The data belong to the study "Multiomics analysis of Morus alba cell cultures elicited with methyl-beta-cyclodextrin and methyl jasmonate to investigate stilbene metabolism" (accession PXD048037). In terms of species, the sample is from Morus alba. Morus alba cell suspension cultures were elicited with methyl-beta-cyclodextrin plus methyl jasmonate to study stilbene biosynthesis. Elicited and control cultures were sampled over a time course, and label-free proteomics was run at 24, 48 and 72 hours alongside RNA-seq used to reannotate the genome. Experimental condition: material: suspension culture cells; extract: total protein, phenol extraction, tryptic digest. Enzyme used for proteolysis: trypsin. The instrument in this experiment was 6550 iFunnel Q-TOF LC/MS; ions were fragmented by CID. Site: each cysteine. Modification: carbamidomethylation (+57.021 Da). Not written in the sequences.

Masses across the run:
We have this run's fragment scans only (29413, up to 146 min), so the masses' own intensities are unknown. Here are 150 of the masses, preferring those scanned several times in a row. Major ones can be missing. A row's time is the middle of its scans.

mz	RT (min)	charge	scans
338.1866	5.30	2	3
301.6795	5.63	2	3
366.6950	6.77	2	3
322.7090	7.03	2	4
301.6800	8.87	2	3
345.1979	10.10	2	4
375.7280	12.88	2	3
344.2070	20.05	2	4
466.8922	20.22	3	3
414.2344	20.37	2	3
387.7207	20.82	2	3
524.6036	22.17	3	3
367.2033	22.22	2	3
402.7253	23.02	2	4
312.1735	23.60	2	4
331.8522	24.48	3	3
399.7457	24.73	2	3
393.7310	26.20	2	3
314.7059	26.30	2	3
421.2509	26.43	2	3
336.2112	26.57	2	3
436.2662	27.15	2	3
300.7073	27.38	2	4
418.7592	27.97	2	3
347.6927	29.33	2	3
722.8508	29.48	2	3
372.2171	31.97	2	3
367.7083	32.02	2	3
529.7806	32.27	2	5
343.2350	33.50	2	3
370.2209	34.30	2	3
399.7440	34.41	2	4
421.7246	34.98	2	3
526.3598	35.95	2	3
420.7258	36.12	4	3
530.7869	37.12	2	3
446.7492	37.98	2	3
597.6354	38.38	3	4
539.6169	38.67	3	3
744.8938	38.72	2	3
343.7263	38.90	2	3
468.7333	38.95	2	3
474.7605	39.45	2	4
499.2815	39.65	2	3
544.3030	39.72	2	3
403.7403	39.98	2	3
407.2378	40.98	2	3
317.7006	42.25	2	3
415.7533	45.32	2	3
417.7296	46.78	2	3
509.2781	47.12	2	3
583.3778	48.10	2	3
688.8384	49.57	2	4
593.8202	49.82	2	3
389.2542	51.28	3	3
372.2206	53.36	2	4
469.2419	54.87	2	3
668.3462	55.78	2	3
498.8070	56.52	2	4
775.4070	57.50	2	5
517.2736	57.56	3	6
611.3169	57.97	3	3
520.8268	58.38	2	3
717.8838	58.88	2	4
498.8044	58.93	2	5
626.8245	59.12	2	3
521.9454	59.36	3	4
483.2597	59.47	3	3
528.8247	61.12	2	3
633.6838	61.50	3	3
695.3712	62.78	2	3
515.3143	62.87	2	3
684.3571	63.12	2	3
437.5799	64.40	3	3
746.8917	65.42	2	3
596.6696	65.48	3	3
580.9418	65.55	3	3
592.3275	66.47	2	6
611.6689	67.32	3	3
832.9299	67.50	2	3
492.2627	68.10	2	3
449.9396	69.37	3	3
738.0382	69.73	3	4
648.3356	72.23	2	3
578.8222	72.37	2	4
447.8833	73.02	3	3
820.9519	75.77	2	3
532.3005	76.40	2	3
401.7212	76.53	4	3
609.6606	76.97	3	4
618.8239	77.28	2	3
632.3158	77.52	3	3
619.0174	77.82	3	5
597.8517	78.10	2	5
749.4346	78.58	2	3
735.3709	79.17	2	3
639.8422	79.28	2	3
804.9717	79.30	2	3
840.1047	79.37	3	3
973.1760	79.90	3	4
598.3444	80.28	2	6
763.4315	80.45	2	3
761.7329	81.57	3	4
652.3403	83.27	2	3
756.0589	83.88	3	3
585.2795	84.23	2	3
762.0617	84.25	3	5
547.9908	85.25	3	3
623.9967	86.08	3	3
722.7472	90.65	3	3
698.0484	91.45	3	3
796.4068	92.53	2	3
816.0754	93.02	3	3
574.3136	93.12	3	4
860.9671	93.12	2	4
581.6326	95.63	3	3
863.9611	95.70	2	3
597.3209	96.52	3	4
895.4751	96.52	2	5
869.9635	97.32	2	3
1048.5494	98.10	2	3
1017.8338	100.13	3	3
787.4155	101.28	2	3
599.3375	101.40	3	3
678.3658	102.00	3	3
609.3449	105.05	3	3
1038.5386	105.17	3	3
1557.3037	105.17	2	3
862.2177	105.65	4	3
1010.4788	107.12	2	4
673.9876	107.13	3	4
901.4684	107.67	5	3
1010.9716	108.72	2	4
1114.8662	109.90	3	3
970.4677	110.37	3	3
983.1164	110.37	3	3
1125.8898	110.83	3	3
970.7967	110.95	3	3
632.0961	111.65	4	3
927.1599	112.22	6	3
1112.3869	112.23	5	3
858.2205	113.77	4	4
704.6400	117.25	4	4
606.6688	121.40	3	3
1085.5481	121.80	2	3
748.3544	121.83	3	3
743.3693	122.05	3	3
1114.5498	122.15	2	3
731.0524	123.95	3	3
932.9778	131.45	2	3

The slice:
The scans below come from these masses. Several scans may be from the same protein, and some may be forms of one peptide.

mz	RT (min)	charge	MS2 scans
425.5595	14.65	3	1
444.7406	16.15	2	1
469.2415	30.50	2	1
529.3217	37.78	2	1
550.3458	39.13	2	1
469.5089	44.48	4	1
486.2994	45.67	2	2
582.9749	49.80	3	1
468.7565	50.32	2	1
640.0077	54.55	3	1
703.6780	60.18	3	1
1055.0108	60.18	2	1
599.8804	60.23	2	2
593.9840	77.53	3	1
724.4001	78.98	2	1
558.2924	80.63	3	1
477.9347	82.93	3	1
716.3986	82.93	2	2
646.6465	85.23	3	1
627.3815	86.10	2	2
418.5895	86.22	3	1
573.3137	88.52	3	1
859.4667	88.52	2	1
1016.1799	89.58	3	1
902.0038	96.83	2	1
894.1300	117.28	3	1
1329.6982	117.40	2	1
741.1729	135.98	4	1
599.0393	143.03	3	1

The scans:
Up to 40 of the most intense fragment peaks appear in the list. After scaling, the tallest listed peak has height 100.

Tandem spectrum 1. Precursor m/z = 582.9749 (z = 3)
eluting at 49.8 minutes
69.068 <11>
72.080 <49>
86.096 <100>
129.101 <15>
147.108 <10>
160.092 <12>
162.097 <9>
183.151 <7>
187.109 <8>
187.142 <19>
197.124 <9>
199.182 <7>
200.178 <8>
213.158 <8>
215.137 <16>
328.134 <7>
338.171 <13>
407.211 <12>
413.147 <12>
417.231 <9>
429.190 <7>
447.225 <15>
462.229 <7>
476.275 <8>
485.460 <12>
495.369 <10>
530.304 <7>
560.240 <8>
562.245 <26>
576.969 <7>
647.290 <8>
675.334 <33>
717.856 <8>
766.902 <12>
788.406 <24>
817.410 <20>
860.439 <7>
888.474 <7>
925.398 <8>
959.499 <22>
Annotation:
imm V	72.08
imm L/I	86.10
internal VI	213.16
y7 2+	338.17
y5	447.23
y6	562.25
prec-H2O 3+	576.97
y7	675.33
y8	788.41
b8	860.44
b9	959.50
Top candidate: VTISKDDTVILDGAGDK
Posterior probability: 90%
Protein: a variant or close relative of Chaperonin CPN60-2 (L484_015157, W9SB24, Morus notabilis)

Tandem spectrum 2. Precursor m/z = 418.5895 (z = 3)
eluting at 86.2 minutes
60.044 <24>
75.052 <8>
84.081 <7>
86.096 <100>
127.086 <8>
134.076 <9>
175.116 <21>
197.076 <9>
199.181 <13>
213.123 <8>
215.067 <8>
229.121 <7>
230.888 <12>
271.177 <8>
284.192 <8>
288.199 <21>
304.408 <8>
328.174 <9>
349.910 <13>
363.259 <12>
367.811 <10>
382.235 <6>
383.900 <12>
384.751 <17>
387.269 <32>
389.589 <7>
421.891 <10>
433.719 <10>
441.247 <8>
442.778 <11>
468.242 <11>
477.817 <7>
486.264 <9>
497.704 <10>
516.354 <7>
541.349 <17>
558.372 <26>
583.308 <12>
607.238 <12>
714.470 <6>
Annotation:
a1	60.04
imm L/I	86.10
y1	175.12
y2-NH3	271.18
y2	288.20
y6 2+	384.75
y3	387.27
b5-H2O	468.24
b5	486.26
y4-NH3	541.35
y4	558.37
b6	583.31
Top candidate: SGIIDPLK(carb)VIR
Posterior probability: 90%
Protein: Chaperonin CPN60-2 (L484_015157, W9SB24, Morus notabilis)

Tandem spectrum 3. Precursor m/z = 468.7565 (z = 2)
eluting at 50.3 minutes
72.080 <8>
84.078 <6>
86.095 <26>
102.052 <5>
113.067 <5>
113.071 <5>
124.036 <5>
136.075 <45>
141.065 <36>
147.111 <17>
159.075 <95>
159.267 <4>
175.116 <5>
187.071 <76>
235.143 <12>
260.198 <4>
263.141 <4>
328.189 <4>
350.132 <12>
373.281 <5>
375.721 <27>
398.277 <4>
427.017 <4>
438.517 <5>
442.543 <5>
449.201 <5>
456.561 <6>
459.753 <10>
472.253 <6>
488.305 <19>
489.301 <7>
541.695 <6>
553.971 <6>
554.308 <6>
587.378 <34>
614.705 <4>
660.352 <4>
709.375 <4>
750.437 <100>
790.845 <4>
Annotation:
imm V	72.08
imm L/I	86.10
imm Y	136.08
y1	147.11
a2	159.08
b2	187.07
y2	260.20
b3	350.13
y3	373.28
y6 2+	375.72
b4	449.20
prec-H2O 2+	459.75
y4	488.31
y5	587.38
y6	750.44
Top candidate: GEYVDLIK
Posterior probability: 99%
Protein: Chaperonin CPN60-2 (L484_015157, W9SB24, Morus notabilis)

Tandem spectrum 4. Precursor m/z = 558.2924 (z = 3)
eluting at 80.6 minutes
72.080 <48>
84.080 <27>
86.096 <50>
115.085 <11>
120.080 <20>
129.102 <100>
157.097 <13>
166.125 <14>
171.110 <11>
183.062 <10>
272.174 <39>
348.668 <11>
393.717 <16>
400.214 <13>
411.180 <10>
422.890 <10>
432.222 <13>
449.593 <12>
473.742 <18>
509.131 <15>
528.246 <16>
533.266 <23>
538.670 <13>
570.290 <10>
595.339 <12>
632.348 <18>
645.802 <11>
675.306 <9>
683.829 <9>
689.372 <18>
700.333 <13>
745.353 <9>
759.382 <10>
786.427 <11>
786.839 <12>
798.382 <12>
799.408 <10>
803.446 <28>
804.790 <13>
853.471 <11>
Annotation:
imm V	72.08
imm K-NH3	84.08
imm L/I	86.10
a2	129.10
b2	157.10
y7-NH3 2+	393.72
y4	432.22
y5	533.27
y6	632.35
y7-NH3	786.43
y15-H2O 2+	799.41
y7	803.45
Top candidate: GVEDLADAVK(carb)VTMGPK
Posterior probability: 40%
Protein: Chaperonin CPN60-2 (L484_015157, W9SB24, Morus notabilis), if the peptide is right

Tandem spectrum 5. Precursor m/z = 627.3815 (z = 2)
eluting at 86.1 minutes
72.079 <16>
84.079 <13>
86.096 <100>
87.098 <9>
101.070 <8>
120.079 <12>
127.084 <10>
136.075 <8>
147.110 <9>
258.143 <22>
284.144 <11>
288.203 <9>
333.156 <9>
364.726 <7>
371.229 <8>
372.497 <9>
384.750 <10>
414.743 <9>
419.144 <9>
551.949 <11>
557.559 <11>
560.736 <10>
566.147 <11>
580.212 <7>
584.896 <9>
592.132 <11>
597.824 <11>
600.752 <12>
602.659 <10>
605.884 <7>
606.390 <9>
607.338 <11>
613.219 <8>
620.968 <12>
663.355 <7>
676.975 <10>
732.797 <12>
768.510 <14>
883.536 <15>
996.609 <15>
Annotation:
imm V	72.08
imm L/I	86.10
imm L/I isotope	87.10
b3	258.14
y2	288.20
b4	371.23
y6	768.51
y7	883.54
y8	996.61
Top candidate: SGIIDPLK(carb)VIR
Posterior probability: 40%
Protein: Chaperonin CPN60-2 (L484_015157, W9SB24, Morus notabilis), if the peptide is right

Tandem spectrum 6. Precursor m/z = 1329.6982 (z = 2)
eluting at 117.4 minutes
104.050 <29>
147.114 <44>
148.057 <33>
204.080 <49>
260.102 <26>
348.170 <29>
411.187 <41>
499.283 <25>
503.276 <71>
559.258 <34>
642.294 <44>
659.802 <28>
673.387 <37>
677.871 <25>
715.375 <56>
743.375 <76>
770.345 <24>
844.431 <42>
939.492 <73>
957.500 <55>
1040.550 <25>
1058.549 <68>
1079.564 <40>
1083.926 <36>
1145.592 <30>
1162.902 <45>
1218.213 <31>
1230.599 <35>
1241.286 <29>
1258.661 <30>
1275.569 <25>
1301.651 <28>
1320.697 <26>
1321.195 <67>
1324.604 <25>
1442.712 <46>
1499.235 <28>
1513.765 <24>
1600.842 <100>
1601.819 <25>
Annotation:
imm M	104.05
y1	147.11
y4	503.28
b5	559.26
y6	673.39
a7	715.38
b7	743.38
b8	844.43
b9-H2O	939.49
b9	957.50
b10-H2O	1040.55
b10	1058.55
y10	1145.59
b13	1301.65
prec-H2O 2+	1320.70
prec-NH3 2+	1321.20
b15	1513.77
y15	1600.84
Top candidate: AIMQDLATLTGGEVITEELGLNIEK
Posterior probability: 90%
Protein: Chaperonin CPN60-2 (L484_015157, W9SB24, Morus notabilis)

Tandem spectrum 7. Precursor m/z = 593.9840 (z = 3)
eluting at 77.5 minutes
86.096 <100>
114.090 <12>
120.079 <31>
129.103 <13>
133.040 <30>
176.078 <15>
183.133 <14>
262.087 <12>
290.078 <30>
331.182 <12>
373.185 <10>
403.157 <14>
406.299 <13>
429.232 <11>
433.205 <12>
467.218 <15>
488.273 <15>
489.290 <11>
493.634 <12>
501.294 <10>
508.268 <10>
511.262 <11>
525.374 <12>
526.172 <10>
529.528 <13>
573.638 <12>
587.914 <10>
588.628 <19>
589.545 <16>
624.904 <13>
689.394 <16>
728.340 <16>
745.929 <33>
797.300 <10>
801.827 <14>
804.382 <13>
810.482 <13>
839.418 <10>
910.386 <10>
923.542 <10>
Annotation: -
Top candidate: unassigned

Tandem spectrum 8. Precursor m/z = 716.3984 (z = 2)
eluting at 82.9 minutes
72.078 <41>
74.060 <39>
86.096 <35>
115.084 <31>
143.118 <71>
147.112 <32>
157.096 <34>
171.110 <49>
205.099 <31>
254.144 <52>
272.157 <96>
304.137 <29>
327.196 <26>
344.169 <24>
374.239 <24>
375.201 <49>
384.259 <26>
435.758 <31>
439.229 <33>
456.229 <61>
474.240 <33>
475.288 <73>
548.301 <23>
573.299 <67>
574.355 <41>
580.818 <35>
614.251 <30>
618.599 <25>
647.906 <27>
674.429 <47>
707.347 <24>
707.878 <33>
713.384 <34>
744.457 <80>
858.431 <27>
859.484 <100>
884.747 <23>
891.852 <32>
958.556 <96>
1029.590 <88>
Annotation:
imm V	72.08
imm T	74.06
imm L/I	86.10
a2	143.12
y1	147.11
b2	171.11
b3-H2O	254.14
b3	272.16
y3	374.24
b5-H2O	456.23
b5	474.24
y4	475.29
b6	573.30
y5	574.36
y11 2+	580.82
prec-NH3 2+	707.88
y7	744.46
b9	858.43
y8	859.48
y9	958.56
y10	1029.59
Top candidate: GITMAVDAVVTNLK
Posterior probability: 99%
Protein: Chaperonin CPN60-2 (L484_015157, W9SB24, Morus notabilis)

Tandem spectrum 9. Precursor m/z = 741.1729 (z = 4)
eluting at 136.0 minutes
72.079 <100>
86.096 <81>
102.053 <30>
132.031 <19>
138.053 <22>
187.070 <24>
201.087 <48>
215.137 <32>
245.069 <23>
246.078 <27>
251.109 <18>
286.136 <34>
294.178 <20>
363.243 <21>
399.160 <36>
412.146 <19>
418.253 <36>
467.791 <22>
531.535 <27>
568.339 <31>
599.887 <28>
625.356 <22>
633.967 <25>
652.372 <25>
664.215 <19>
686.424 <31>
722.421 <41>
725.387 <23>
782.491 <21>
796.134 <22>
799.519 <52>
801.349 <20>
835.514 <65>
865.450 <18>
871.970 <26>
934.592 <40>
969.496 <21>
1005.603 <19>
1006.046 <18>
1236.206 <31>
Annotation:
imm V	72.08
imm L/I	86.10
imm E	102.05
internal AE	201.09
internal TL	215.14
b7 2+	418.25
b8 2+	467.79
b11 2+	625.36
y5	686.42
b6	722.42
y6-NH3	782.49
y6	799.52
b7	835.51
b8	934.59
b9	1005.60
y18-NH3 2+	1006.05
Top candidate: NQRPLLIVAEDVESEALATLIINK(carb)LR
Posterior probability: 40%
Protein: Chaperonin CPN60-2 (L484_015157, W9SB24, Morus notabilis), if the peptide is right

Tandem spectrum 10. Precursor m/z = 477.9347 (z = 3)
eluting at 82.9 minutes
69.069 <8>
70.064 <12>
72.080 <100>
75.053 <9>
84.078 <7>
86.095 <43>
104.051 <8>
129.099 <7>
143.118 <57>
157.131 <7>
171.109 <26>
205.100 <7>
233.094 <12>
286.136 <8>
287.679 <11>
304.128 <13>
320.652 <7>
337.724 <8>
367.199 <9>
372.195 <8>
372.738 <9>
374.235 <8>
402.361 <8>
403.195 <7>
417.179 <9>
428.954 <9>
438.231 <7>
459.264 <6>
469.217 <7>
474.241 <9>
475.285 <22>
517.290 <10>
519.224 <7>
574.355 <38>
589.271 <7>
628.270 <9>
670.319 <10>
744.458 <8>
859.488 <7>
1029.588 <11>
The same neutral mass as scan 8, at another charge and at about the same time. The peaks in common include scan 8's b5, y3, y4, y5, y7, y8 and y10.
Annotation:
imm V	72.08
imm L/I	86.10
imm M	104.05
a2	143.12
internal TM-CO	205.10
internal TM	233.09
internal AVD	286.14
y5 2+	287.68
y7 2+	372.74
y3	374.24
b4	403.20
internal MAVD	417.18
b5	474.24
y4	475.29
y5	574.36
b7-H2O	670.32
y7	744.46
y8	859.49
y10	1029.59
Top candidate: GITMAVDAVVTNLK
Posterior probability: 99%
Protein: Chaperonin CPN60-2 (L484_015157, W9SB24, Morus notabilis)

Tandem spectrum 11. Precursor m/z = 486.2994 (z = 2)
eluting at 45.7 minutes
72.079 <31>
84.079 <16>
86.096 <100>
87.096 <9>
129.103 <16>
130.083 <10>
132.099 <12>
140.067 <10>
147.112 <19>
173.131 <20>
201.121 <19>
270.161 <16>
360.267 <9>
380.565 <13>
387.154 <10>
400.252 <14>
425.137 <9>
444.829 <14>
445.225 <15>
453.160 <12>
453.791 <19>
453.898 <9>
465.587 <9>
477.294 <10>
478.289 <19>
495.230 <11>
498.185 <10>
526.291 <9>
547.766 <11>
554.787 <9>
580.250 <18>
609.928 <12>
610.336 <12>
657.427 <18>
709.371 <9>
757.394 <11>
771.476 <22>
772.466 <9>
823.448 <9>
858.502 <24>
Annotation:
imm V	72.08
imm L/I	86.10
y1-H2O	129.10
y1	147.11
a2	173.13
b2	201.12
prec-H2O 2+	477.29
y6	657.43
y7	771.48
y8	858.50
Top candidate: ISNLNAIVK
Posterior probability: 99%
Protein: Chaperonin CPN60-2 (L484_015157, W9SB24, Morus notabilis)

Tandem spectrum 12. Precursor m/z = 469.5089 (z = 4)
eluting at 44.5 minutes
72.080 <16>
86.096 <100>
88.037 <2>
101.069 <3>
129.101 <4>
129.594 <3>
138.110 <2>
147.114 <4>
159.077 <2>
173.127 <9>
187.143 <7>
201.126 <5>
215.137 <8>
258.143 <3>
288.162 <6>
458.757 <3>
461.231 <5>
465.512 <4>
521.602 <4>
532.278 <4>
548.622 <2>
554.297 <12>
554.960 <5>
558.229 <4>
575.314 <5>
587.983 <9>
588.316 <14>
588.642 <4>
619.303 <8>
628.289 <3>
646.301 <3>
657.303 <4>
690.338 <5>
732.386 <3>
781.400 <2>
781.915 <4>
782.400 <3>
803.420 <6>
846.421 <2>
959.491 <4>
Relative to scan 1, this peptide measures about 128.10 Da heavier. The peaks in common include that scan's b9. Shifted by that mass: scan 1's y6 to 690.34 (y7 here), y7 to 803.42 (y8 here).
Annotation:
imm V	72.08
imm L/I	86.10
y1-H2O	129.10
y2-NH3 2+	129.59
y2 2+	138.11
y1	147.11
a2	173.13
internal TI-CO	187.14
b2	201.13
internal TI	215.14
y6 2+	288.16
y9 2+	458.76
y6	575.31
y7	690.34
y15 2+	781.40
y8	803.42
b9	959.49
Top candidate: VTISKDDTVILDGAGDKK
Posterior probability: 90%
Protein: a variant or close relative of Chaperonin CPN60-2 (L484_015157, W9SB24, Morus notabilis)

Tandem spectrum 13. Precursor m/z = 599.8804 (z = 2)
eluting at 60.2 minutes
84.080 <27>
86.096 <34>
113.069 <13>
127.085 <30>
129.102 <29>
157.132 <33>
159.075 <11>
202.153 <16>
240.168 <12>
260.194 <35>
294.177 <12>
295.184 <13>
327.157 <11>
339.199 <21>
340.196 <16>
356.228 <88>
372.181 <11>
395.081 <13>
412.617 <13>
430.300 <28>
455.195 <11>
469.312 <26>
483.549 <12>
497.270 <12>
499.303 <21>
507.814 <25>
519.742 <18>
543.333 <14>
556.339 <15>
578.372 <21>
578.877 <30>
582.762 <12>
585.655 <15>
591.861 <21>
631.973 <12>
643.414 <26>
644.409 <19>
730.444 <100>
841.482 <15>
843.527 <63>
Annotation:
imm K-NH3	84.08
imm L/I	86.10
y1-H2O	129.10
a2	157.13
y2	260.19
b3-NH3	339.20
b3	356.23
y4	430.30
b4	469.31
y10-NH3 2+	499.30
y10 2+	507.81
y11 2+	543.33
b5	556.34
y7	643.41
y8	730.44
y9	843.53
Top candidate: IAK(carb)LSGGVAVIK
Posterior probability: 45%
Next best: LAK(carb)LSGGVAVLK (prob. 45%)
Protein: Chaperonin CPN60-2 (L484_015157, W9SB24, Morus notabilis)

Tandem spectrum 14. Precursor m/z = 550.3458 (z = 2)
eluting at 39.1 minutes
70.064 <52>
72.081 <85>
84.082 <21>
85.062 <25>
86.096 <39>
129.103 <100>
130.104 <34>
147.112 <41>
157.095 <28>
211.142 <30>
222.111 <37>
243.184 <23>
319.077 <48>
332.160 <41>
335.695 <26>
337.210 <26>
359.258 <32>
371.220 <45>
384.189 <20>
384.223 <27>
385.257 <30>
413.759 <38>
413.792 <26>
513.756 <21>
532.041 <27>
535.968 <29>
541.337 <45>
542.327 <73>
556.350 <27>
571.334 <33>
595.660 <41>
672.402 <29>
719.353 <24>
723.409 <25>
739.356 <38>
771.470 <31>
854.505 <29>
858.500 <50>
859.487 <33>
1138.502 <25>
Compared with scan 11, the neutral mass is about 128.09 Da heavier. Shared peaks include that scan's y1, y7 and y8.
Annotation:
imm V	72.08
imm L/I	86.10
y1-H2O	129.10
y1	147.11
b6 2+	335.70
y3	359.26
b7 2+	371.22
prec-H2O 2+	541.34
b5	556.35
b7-H2O	723.41
y7	771.47
b8	854.51
y8	858.50
Top candidate: KISNLNAIVK
Posterior probability: 99%
Protein: Chaperonin CPN60-2 (L484_015157, W9SB24, Morus notabilis)

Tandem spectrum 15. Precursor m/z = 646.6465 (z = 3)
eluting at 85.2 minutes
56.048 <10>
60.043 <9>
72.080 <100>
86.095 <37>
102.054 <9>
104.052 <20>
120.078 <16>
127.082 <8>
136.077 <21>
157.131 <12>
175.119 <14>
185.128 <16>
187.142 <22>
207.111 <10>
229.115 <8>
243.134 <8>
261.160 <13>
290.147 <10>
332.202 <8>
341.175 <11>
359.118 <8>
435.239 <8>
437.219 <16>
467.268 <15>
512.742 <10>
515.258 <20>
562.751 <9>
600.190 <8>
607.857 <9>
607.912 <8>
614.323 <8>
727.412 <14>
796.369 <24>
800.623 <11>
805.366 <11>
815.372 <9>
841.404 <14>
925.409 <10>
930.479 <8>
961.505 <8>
Annotation:
imm V	72.08
imm L/I	86.10
imm E	102.05
imm M	104.05
imm F	120.08
y1	175.12
a2	187.14
internal LD	229.12
internal EL	243.13
y2	290.15
internal DNE	359.12
y3	437.22
y8 2+	512.74
y6	796.37
b7	815.37
y7	925.41
Top candidate: TLDNELEVVEGMK(carb)FDR
Posterior probability: 40%
Protein: Chaperonin CPN60-2 (L484_015157, W9SB24, Morus notabilis), if the peptide is right

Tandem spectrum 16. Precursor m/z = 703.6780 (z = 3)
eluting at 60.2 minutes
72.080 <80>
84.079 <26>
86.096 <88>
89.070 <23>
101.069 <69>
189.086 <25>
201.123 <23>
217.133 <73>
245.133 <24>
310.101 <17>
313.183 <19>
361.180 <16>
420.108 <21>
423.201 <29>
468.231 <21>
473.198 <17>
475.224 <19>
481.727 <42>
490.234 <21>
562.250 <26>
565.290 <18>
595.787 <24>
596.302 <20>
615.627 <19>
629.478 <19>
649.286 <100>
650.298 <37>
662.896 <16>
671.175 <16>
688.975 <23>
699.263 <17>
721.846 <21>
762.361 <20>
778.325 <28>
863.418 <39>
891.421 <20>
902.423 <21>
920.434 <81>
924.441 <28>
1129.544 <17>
Annotation:
imm V	72.08
imm L/I	86.10
imm Q	101.07
internal ST	189.09
internal IS	201.12
a2	217.13
b2	245.13
internal IAQ	313.18
y3	361.18
y8-H2O 2+	423.20
y4	475.22
y5	562.25
y11-H2O 2+	565.29
b6	649.29
y7	762.36
b7	778.33
y8	863.42
b8	891.42
y9-H2O	902.42
y9	920.43
y18-NH3 2+	924.44
y11-H2O	1129.54
Top candidate: MISTSEEIAQVGTISSNGER
Posterior probability: 99%
Protein: Chaperonin CPN60-2 (L484_015157, W9SB24, Morus notabilis)

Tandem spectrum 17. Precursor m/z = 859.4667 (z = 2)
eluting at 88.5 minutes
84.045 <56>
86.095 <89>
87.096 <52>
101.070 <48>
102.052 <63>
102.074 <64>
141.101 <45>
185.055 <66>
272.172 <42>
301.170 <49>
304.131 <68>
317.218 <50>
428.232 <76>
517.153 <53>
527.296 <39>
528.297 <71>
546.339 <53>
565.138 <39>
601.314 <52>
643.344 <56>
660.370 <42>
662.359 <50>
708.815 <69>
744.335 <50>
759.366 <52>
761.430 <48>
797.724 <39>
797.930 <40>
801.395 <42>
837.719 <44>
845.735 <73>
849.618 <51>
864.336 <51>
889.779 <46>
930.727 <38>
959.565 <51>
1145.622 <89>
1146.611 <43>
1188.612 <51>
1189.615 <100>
Annotation:
imm L/I	86.10
internal TMA	304.13
y4	546.34
y5-NH3	643.34
y5	660.37
b8	759.37
y6	761.43
y8	959.57
y10	1145.62
Top candidate: GITMAVDAVVTNLK(carb)SR
Posterior probability: 40%
Protein: Chaperonin CPN60-2 (L484_015157, W9SB24, Morus notabilis), if the peptide is right

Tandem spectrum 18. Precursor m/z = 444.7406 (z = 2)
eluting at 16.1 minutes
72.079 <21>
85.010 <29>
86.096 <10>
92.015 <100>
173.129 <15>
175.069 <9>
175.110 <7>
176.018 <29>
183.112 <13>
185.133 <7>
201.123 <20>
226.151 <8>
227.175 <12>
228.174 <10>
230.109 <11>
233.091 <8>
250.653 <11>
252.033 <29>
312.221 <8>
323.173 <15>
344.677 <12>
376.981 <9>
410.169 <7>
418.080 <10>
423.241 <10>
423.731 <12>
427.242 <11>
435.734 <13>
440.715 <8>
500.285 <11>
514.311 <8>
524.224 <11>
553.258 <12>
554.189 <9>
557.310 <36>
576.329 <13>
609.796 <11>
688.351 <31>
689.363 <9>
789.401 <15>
Annotation:
imm V	72.08
a2	173.13
b2-H2O	183.11
b2	201.12
y4 2+	250.65
y6 2+	344.68
prec-H2O 2+	435.73
y4	500.29
y5	557.31
y6	688.35
y7	789.40
Top candidate: VTMGPK(carb)GR
Posterior probability: 85%
Protein: Chaperonin CPN60-2 (L484_015157, W9SB24, Morus notabilis)

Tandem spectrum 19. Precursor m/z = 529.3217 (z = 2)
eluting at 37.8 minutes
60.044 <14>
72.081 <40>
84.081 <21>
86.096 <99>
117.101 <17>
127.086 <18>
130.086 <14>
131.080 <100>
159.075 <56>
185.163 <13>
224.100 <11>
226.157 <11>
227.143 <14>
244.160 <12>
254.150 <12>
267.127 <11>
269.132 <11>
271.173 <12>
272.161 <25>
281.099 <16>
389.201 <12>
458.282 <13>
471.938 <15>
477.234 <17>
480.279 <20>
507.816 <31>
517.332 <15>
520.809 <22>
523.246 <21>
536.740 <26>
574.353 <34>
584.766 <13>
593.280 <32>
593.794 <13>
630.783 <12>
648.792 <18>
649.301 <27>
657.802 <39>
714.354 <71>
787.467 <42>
Annotation:
imm S	60.04
imm V	72.08
imm K-NH3	84.08
imm L/I	86.10
y1-NH3	130.09
b2-NH3	254.15
b2	271.17
internal ASL	272.16
y5	517.33
prec-NH3 2+	520.81
y6	574.35
y8	787.47
Top candidate: VK(carb)NVGASLVK
Posterior probability: 35%
Protein: Chaperonin CPN60-2 (L484_015157, W9SB24, Morus notabilis), if the peptide is right

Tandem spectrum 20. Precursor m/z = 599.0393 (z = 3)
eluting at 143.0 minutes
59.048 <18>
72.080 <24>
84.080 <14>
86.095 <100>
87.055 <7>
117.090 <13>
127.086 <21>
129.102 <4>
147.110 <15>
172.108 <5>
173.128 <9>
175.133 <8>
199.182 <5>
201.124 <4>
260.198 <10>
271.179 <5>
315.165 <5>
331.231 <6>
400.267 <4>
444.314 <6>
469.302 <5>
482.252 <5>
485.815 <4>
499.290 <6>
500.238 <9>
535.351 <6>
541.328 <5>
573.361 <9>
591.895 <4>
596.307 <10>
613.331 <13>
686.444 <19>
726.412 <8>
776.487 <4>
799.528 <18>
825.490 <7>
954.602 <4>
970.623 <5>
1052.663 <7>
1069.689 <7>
Annotation:
imm V	72.08
imm K-NH3	84.08
imm L/I	86.10
imm N	87.06
y1-H2O	129.10
y1	147.11
a2	173.13
b2	201.12
y2	260.20
b3	315.17
y3	331.23
y7 2+	400.27
y4	444.31
internal ILEL	469.30
y8 2+	485.82
y9 2+	535.35
y5	573.36
y10 2+	591.90
b6-NH3	596.31
b6	613.33
y6	686.44
b7	726.41
y7	799.53
b8	825.49
y8	970.62
y9-NH3	1052.66
y9	1069.69
Top candidate: ISNLNAIVK(carb)ILELALK
Posterior probability: 90%
Protein: Chaperonin CPN60-2 (L484_015157, W9SB24, Morus notabilis)

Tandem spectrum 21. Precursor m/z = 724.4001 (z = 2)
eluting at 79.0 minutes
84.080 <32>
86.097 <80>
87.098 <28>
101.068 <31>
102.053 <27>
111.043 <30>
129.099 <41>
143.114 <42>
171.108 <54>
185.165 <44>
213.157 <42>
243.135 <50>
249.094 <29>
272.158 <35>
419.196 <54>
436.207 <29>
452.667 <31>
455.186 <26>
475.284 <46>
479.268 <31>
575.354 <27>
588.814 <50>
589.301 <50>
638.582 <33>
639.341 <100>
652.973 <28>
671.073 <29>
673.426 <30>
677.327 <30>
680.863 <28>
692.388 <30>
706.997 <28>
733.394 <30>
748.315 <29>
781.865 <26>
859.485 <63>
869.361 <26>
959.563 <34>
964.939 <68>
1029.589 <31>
Against scan 10, the neutral mass is about 16.00 Da heavier. Shared peaks include scan 10's y4, y8 and y10. Moved by the same mass: that scan's b4 to 419.20.
Annotation:
imm K-NH3	84.08
imm L/I	86.10
b3	272.16
b4	419.20
y4	475.28
y11 2+	588.81
b6	589.30
y12 2+	639.34
y6	673.43
prec-CH4SO 2+	692.39
y8	859.49
y10	1029.59
Top candidate: GITM(ox)AVDAVVTNLK
Posterior probability: 90%
Protein: Chaperonin CPN60-2 (L484_015157, W9SB24, Morus notabilis)

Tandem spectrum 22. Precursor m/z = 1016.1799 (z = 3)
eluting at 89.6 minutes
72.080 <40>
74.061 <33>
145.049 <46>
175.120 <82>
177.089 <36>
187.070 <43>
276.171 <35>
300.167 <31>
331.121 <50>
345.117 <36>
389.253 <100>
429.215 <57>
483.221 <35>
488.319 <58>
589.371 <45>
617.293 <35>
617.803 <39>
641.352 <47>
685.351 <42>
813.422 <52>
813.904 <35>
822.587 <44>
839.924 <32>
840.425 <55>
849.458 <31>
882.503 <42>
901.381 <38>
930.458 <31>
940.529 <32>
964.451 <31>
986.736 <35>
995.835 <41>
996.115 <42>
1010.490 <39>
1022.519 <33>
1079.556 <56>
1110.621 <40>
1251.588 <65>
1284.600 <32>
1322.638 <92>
Annotation:
imm V	72.08
imm T	74.06
y1	175.12
y2	276.17
internal K(carb)Q	300.17
y3	389.25
b5	429.22
y4	488.32
y5	589.37
y12-H2O 2+	617.29
b7	641.35
b16 2+	813.42
b9	940.53
prec-NH3 3+	1010.49
y9	1022.52
y10	1079.56
b11	1110.62
y12	1251.59
y13	1322.64
Top candidate: NVGASLVK(carb)QVANATNDVAGDGTTCATVLTR
Posterior probability: 40%
Protein: Chaperonin CPN60-2 (L484_015157, W9SB24, Morus notabilis), if the peptide is right

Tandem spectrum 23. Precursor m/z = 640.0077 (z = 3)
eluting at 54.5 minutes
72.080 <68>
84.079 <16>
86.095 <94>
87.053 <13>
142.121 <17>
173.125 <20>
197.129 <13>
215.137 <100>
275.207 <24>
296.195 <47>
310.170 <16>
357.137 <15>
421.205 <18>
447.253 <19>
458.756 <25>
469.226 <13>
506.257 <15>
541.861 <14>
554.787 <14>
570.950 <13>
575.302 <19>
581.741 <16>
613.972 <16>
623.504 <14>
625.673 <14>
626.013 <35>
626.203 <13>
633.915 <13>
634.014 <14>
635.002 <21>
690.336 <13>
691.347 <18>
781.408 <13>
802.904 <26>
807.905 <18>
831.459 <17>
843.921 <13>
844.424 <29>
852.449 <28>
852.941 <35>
Annotation:
imm V	72.08
imm K-NH3	84.08
imm L/I	86.10
a2	173.13
y2	275.21
b3-H2O	296.20
y4	447.25
y9 2+	458.76
y7	690.34
y15 2+	802.90
Top candidate: VTISK(carb)DDTVILDGAGDKK
Posterior probability: 35%
Protein: a variant or close relative of Chaperonin CPN60-2 (L484_015157, W9SB24, Morus notabilis), if the peptide is right

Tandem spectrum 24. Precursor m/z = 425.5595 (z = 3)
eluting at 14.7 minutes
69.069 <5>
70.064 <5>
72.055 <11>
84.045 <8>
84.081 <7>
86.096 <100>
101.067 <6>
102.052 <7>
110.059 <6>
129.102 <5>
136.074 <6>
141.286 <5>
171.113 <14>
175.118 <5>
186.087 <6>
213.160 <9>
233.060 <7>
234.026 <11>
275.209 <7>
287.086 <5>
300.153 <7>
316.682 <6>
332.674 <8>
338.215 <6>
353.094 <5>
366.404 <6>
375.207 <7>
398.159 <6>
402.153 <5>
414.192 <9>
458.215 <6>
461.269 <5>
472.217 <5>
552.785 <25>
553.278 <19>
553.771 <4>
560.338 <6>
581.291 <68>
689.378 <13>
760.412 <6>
Annotation:
imm E-H2O	84.05
imm K-NH3	84.08
imm L/I	86.10
y1-H2O	129.10
b2	171.11
internal GGA	186.09
y2	275.21
internal AEV	300.15
y4	461.27
y11 2+	552.79
y5	560.34
y12 2+	581.29
y6	689.38
y7	760.41
Top candidate: IGGASEAEVGEKK
Posterior probability: 99%
Protein: Chaperonin CPN60-2 (L484_015157, W9SB24, Morus notabilis)

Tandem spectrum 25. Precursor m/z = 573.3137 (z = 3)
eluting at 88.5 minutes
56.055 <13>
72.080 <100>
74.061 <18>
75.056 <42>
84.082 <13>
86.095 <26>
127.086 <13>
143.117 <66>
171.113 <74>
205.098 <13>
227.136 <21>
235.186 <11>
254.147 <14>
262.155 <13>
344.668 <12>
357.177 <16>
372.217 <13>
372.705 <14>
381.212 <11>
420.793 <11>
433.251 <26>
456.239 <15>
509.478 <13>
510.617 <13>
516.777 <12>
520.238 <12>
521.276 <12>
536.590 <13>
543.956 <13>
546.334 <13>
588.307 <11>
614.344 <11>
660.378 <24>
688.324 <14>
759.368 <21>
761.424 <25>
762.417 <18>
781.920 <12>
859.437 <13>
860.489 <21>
Against scan 10, this peptide measures about 286.14 Da heavier. Moved by the same mass: that scan's y3 to 660.38 (y5 here), y4 to 761.42 (y6 here), y5 to 860.49 (y7 here).
Annotation:
imm V	72.08
imm T	74.06
imm L/I	86.10
a2	143.12
b2	171.11
b3-H2O	254.15
internal AVDA	357.18
y6-NH3 2+	372.71
y6 2+	381.21
y3	433.25
y4	546.33
y11-NH3 2+	614.34
y5	660.38
b7	688.32
b8	759.37
y6	761.42
y7	860.49
Top candidate: GITMAVDAVVTNLK(carb)SR
Posterior probability: 90%
Protein: Chaperonin CPN60-2 (L484_015157, W9SB24, Morus notabilis)

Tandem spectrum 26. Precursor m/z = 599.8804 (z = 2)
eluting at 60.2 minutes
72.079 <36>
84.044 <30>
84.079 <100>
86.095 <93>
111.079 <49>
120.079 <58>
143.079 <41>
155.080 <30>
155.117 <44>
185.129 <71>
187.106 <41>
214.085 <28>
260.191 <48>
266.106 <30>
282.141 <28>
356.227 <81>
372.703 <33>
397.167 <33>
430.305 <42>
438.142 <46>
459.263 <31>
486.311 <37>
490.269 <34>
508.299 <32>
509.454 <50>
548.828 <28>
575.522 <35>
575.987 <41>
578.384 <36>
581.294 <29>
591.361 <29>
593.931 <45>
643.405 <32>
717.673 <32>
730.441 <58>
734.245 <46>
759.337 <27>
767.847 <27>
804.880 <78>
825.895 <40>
Annotation:
imm V	72.08
imm K-NH3	84.08
imm L/I	86.10
b2	185.13
y2	260.19
b3	356.23
y4	430.31
prec-NH3 2+	591.36
y7	643.41
y8	730.44
Top candidate: IAK(carb)LSGGVAVIK
Posterior probability: 40%
Protein: Chaperonin CPN60-2 (L484_015157, W9SB24, Morus notabilis), if the peptide is right

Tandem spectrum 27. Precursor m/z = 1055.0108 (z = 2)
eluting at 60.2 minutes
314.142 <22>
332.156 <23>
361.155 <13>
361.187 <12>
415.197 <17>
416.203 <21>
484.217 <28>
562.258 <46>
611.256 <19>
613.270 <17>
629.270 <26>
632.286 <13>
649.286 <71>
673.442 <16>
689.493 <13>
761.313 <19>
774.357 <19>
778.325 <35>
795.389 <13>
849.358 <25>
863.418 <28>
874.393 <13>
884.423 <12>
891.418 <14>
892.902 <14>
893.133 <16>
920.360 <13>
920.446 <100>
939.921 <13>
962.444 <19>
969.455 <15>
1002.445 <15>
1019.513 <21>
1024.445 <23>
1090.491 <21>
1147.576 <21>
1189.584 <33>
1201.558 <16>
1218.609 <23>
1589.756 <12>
Same neutral mass as scan 16, in a different charge state and at about the same time. Shared peaks include scan 16's b6, b7, b8, y3, y5, y8 and y9.
Annotation:
y3	361.19
b4-H2O	415.20
y5	562.26
b6	649.29
b7	778.33
y15 2+	795.39
y8	863.42
b8	891.42
y9	920.45
b9	962.44
y10	1019.51
b10	1090.49
y11	1147.58
b11	1189.58
y12-NH3	1201.56
y12	1218.61
y15	1589.76
Top candidate: MISTSEEIAQVGTISSNGER
Posterior probability: 99%
Protein: Chaperonin CPN60-2 (L484_015157, W9SB24, Morus notabilis)

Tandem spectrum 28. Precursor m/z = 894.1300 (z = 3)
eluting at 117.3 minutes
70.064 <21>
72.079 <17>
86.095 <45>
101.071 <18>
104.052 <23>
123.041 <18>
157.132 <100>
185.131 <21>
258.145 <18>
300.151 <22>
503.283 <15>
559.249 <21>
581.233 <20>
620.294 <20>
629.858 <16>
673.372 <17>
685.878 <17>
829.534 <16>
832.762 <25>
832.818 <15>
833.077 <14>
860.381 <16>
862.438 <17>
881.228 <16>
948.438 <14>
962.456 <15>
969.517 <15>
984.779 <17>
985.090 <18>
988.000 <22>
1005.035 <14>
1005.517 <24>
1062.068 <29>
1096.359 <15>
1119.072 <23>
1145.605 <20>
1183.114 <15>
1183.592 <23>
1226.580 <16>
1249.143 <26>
Annotation:
imm V	72.08
imm L/I	86.10
imm Q	101.07
imm M	104.05
a2	157.13
b2	185.13
y2-H2O	258.15
y4	503.28
b5	559.25
y11 2+	629.86
y23 3+	832.76
y16 2+	862.44
y18 2+	969.52
y19 2+	1005.04
y21 2+	1119.07
y10	1145.61
y22 2+	1183.11
Top candidate: AIMQDLATLTGGEVITEELGLNIEK and a sodium ion in place of a proton (+21.982 Da), position not fixed by the fragments
Posterior probability: 40%
Protein: Chaperonin CPN60-2 (L484_015157, W9SB24, Morus notabilis), if the peptide is right

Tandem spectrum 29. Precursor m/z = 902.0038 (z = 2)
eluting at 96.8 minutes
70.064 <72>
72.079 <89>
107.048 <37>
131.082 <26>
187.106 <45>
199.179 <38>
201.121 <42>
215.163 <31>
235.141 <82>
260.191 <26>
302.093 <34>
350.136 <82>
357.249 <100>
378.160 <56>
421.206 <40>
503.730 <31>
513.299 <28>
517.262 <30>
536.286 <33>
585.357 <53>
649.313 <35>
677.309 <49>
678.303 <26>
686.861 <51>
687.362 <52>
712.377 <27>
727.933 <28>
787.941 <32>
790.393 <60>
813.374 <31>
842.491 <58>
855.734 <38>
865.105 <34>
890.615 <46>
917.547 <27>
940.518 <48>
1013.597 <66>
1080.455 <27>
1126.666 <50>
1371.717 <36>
Annotation:
imm P	70.06
imm V	72.08
y2	260.19
b3	350.14
y3	357.25
internal YVD	378.16
internal DLIK(carb)	513.30
y5	585.36
a6	649.31
b6	677.31
b7	790.39
y8	842.49
y9	1013.60
y10	1126.67
Top candidate: GEYVDLIK(carb)SGIIDPLK
Posterior probability: 40%
Protein: Chaperonin CPN60-2 (L484_015157, W9SB24, Morus notabilis), if the peptide is right

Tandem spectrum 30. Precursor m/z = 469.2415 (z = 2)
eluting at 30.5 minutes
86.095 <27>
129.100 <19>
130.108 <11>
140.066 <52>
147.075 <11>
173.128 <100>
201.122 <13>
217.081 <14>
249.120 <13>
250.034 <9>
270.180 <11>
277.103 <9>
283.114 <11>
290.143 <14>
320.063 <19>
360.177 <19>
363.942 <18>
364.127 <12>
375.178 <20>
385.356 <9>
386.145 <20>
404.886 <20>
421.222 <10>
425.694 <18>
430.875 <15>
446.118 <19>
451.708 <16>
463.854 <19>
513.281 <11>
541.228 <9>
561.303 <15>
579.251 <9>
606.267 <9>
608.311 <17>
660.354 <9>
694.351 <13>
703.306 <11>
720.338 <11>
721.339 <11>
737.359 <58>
Annotation:
imm L/I	86.10
a2	173.13
b2	201.12
y2	290.14
y5-H2O 2+	360.18
internal IEFK(carb)	561.30
y4	608.31
y5-NH3	720.34
y5	737.36
Top candidate: SIEFK(carb)DR
Posterior probability: 90%
Protein: Chaperonin CPN60-2 (L484_015157, W9SB24, Morus notabilis)

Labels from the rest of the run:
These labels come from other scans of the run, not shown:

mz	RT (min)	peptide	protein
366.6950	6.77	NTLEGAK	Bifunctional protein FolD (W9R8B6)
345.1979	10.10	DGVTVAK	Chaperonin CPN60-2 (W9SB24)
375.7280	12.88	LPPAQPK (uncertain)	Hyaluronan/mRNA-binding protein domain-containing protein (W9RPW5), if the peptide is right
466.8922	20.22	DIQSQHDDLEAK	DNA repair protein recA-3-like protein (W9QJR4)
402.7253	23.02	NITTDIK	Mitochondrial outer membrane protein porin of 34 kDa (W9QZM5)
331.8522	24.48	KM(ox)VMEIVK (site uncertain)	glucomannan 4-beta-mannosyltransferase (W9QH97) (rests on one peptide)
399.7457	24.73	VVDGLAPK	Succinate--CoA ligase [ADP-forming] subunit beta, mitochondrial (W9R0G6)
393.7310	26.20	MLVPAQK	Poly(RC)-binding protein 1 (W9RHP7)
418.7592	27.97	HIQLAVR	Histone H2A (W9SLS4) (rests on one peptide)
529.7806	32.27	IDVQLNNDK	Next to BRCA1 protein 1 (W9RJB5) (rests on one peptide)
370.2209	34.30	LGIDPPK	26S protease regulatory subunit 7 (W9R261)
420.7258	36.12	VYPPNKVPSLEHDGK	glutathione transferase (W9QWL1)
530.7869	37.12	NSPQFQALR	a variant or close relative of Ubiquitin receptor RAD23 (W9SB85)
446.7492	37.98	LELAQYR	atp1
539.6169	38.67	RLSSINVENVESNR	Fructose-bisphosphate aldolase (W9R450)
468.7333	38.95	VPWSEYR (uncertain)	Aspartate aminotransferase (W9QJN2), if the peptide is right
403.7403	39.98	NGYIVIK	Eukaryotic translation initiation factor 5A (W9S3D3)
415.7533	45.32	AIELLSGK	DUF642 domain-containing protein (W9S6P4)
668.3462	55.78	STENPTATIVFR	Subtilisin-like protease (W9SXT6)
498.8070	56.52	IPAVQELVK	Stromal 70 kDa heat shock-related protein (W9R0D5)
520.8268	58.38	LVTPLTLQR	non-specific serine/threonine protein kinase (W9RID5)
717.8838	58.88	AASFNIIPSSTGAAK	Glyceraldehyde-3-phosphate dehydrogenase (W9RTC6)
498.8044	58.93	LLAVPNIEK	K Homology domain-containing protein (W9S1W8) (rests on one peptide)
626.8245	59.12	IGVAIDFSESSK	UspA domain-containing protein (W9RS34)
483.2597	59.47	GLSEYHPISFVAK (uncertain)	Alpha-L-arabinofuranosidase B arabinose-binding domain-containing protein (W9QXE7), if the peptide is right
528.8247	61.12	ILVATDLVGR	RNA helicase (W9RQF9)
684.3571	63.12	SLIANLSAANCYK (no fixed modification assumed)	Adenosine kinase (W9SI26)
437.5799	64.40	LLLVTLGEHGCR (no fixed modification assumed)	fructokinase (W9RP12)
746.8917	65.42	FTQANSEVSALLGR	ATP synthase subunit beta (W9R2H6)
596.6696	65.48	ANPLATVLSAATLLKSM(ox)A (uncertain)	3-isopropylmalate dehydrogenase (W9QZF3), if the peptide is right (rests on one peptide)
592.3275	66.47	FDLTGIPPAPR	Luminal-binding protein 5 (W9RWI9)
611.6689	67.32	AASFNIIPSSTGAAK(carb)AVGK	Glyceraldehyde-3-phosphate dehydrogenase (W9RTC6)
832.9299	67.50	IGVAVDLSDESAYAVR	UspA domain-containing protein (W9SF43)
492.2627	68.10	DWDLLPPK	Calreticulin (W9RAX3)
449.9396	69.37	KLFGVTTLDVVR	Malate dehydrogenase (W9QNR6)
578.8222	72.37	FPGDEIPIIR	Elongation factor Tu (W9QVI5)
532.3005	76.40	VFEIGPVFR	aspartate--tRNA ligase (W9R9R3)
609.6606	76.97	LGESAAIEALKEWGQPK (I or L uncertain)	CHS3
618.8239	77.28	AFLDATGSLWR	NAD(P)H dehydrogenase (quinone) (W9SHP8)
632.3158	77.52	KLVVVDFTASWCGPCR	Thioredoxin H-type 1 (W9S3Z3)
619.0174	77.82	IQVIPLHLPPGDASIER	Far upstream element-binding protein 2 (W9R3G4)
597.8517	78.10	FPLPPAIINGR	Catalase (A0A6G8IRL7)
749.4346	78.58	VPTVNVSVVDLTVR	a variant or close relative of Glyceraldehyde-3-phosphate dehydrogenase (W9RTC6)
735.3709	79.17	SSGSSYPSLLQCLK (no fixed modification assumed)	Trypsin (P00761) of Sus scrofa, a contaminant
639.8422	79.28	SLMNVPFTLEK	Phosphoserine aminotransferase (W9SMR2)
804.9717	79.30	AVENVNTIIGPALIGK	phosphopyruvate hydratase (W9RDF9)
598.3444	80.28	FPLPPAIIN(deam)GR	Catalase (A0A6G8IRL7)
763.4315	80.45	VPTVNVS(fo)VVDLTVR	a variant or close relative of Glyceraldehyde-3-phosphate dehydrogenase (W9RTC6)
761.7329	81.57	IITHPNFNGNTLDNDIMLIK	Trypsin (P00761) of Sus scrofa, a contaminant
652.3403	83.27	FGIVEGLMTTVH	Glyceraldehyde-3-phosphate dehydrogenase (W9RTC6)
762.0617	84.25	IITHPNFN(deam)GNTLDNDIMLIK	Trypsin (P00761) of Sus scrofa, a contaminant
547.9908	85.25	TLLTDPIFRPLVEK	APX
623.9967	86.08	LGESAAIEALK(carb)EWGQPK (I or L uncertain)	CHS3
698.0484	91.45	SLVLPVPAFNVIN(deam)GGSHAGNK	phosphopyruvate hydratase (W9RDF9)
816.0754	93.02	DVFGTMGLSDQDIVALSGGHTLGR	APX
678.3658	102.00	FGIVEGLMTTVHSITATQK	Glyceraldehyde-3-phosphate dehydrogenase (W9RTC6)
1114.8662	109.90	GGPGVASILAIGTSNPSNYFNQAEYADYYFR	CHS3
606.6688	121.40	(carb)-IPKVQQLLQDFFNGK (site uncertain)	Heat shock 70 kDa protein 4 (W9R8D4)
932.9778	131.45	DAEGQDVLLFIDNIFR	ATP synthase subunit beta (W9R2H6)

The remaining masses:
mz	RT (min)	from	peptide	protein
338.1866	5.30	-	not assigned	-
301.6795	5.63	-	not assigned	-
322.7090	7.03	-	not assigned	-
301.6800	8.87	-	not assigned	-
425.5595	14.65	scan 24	IGGASEAEVGEKK	Chaperonin CPN60-2 (W9SB24)
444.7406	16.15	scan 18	VTMGPK(carb)GR	Chaperonin CPN60-2 (W9SB24)
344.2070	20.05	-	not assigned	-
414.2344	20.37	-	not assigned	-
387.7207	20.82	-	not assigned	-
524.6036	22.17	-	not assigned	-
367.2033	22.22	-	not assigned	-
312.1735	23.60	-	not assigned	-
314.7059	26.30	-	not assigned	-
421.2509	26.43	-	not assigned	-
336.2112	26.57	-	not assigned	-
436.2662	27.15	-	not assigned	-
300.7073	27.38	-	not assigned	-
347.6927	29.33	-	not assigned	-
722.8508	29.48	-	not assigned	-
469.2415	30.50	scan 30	SIEFK(carb)DR	Chaperonin CPN60-2 (W9SB24)
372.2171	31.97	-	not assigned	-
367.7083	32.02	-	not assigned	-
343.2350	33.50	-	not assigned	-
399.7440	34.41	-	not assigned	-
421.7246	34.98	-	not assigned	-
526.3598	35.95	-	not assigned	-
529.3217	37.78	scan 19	VK(carb)NVGASLVK (only a guess)	Chaperonin CPN60-2 (W9SB24), if the peptide is right
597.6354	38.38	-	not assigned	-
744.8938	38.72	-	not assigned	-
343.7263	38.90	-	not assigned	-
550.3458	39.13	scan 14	KISNLNAIVK	Chaperonin CPN60-2 (W9SB24)
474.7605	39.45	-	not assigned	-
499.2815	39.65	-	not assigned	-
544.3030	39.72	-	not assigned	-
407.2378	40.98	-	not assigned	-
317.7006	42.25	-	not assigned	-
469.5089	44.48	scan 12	VTISKDDTVILDGAGDKK	a variant or close relative of Chaperonin CPN60-2 (W9SB24)
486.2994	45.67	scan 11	ISNLNAIVK	Chaperonin CPN60-2 (W9SB24)
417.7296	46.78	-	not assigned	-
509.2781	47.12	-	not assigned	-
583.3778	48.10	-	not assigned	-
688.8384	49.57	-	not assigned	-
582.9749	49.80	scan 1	VTISKDDTVILDGAGDK	a variant or close relative of Chaperonin CPN60-2 (W9SB24)
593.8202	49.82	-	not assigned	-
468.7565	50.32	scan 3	GEYVDLIK	Chaperonin CPN60-2 (W9SB24)
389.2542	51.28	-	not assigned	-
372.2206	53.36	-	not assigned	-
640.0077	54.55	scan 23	VTISK(carb)DDTVILDGAGDKK (only a guess)	a variant or close relative of Chaperonin CPN60-2 (W9SB24), if the peptide is right
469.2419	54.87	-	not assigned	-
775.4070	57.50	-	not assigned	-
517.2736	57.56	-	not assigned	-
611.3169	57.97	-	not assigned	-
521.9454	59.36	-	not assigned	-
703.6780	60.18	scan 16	MISTSEEIAQVGTISSNGER	Chaperonin CPN60-2 (W9SB24)
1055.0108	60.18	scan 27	MISTSEEIAQVGTISSNGER	Chaperonin CPN60-2 (W9SB24)
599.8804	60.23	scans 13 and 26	IAK(carb)LSGGVAVIK (I or L uncertain)	Chaperonin CPN60-2 (W9SB24)
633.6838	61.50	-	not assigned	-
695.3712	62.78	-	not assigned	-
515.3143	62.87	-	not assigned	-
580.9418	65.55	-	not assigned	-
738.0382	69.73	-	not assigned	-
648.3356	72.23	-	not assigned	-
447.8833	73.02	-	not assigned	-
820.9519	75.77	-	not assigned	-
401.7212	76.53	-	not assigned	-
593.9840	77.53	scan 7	not assigned	-
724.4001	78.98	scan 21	GITM(ox)AVDAVVTNLK	Chaperonin CPN60-2 (W9SB24)
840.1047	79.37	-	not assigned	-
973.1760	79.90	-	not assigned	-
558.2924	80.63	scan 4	GVEDLADAVK(carb)VTMGPK (only a guess)	Chaperonin CPN60-2 (W9SB24), if the peptide is right
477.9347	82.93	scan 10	GITMAVDAVVTNLK	Chaperonin CPN60-2 (W9SB24)
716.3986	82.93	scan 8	GITMAVDAVVTNLK	Chaperonin CPN60-2 (W9SB24)
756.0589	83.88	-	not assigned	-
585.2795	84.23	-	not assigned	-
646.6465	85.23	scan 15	TLDNELEVVEGMK(carb)FDR (only a guess)	Chaperonin CPN60-2 (W9SB24), if the peptide is right
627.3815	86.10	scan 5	SGIIDPLK(carb)VIR (only a guess)	Chaperonin CPN60-2 (W9SB24), if the peptide is right
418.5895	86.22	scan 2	SGIIDPLK(carb)VIR	Chaperonin CPN60-2 (W9SB24)
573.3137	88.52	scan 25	GITMAVDAVVTNLK(carb)SR	Chaperonin CPN60-2 (W9SB24)
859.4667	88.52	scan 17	GITMAVDAVVTNLK(carb)SR (only a guess)	Chaperonin CPN60-2 (W9SB24), if the peptide is right
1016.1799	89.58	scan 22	NVGASLVK(carb)QVANATNDVAGDGTTCATVLTR (only a guess)	Chaperonin CPN60-2 (W9SB24), if the peptide is right
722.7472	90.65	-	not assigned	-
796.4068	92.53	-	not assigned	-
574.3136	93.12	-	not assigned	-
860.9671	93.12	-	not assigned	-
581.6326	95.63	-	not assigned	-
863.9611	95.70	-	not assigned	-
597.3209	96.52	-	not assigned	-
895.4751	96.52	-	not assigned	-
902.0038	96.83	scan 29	GEYVDLIK(carb)SGIIDPLK (only a guess)	Chaperonin CPN60-2 (W9SB24), if the peptide is right
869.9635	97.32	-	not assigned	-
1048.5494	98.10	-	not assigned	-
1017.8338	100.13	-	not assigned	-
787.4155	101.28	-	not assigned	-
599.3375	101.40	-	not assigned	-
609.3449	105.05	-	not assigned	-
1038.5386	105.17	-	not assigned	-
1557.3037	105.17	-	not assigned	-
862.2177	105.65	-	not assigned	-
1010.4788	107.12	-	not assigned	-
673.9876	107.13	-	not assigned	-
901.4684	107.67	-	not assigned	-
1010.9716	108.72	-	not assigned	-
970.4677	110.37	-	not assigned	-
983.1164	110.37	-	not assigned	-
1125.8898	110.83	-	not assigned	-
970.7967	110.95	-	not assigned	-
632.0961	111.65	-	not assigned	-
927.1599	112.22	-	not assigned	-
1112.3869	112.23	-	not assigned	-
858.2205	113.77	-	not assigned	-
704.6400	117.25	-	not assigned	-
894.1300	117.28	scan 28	AIMQDLATLTGGEVITEELGLNIEK with a sodium ion in place of a proton (+21.982 Da) (unlocalised) (only a guess)	Chaperonin CPN60-2 (W9SB24), if the peptide is right
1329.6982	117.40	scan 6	AIMQDLATLTGGEVITEELGLNIEK	Chaperonin CPN60-2 (W9SB24)
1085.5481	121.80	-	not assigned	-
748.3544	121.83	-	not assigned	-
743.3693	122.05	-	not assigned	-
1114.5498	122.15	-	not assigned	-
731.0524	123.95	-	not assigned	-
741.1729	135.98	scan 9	NQRPLLIVAEDVESEALATLIINK(carb)LR (only a guess)	Chaperonin CPN60-2 (W9SB24), if the peptide is right
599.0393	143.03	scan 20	ISNLNAIVK(carb)ILELALK	Chaperonin CPN60-2 (W9SB24)

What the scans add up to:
- Scans 1, 2, 3, 6, 8, 10, 11, 12, 13, 14, 16, 18, 20, 21, 24, 25, 27 and 30: 15 peptides of Chaperonin CPN60-2 (L484_015157, W9SB24, Morus notabilis) or of its close relatives. Scans 4, 5, 9, 15, 17, 19, 22, 23, 26, 28 and 29 may belong here too.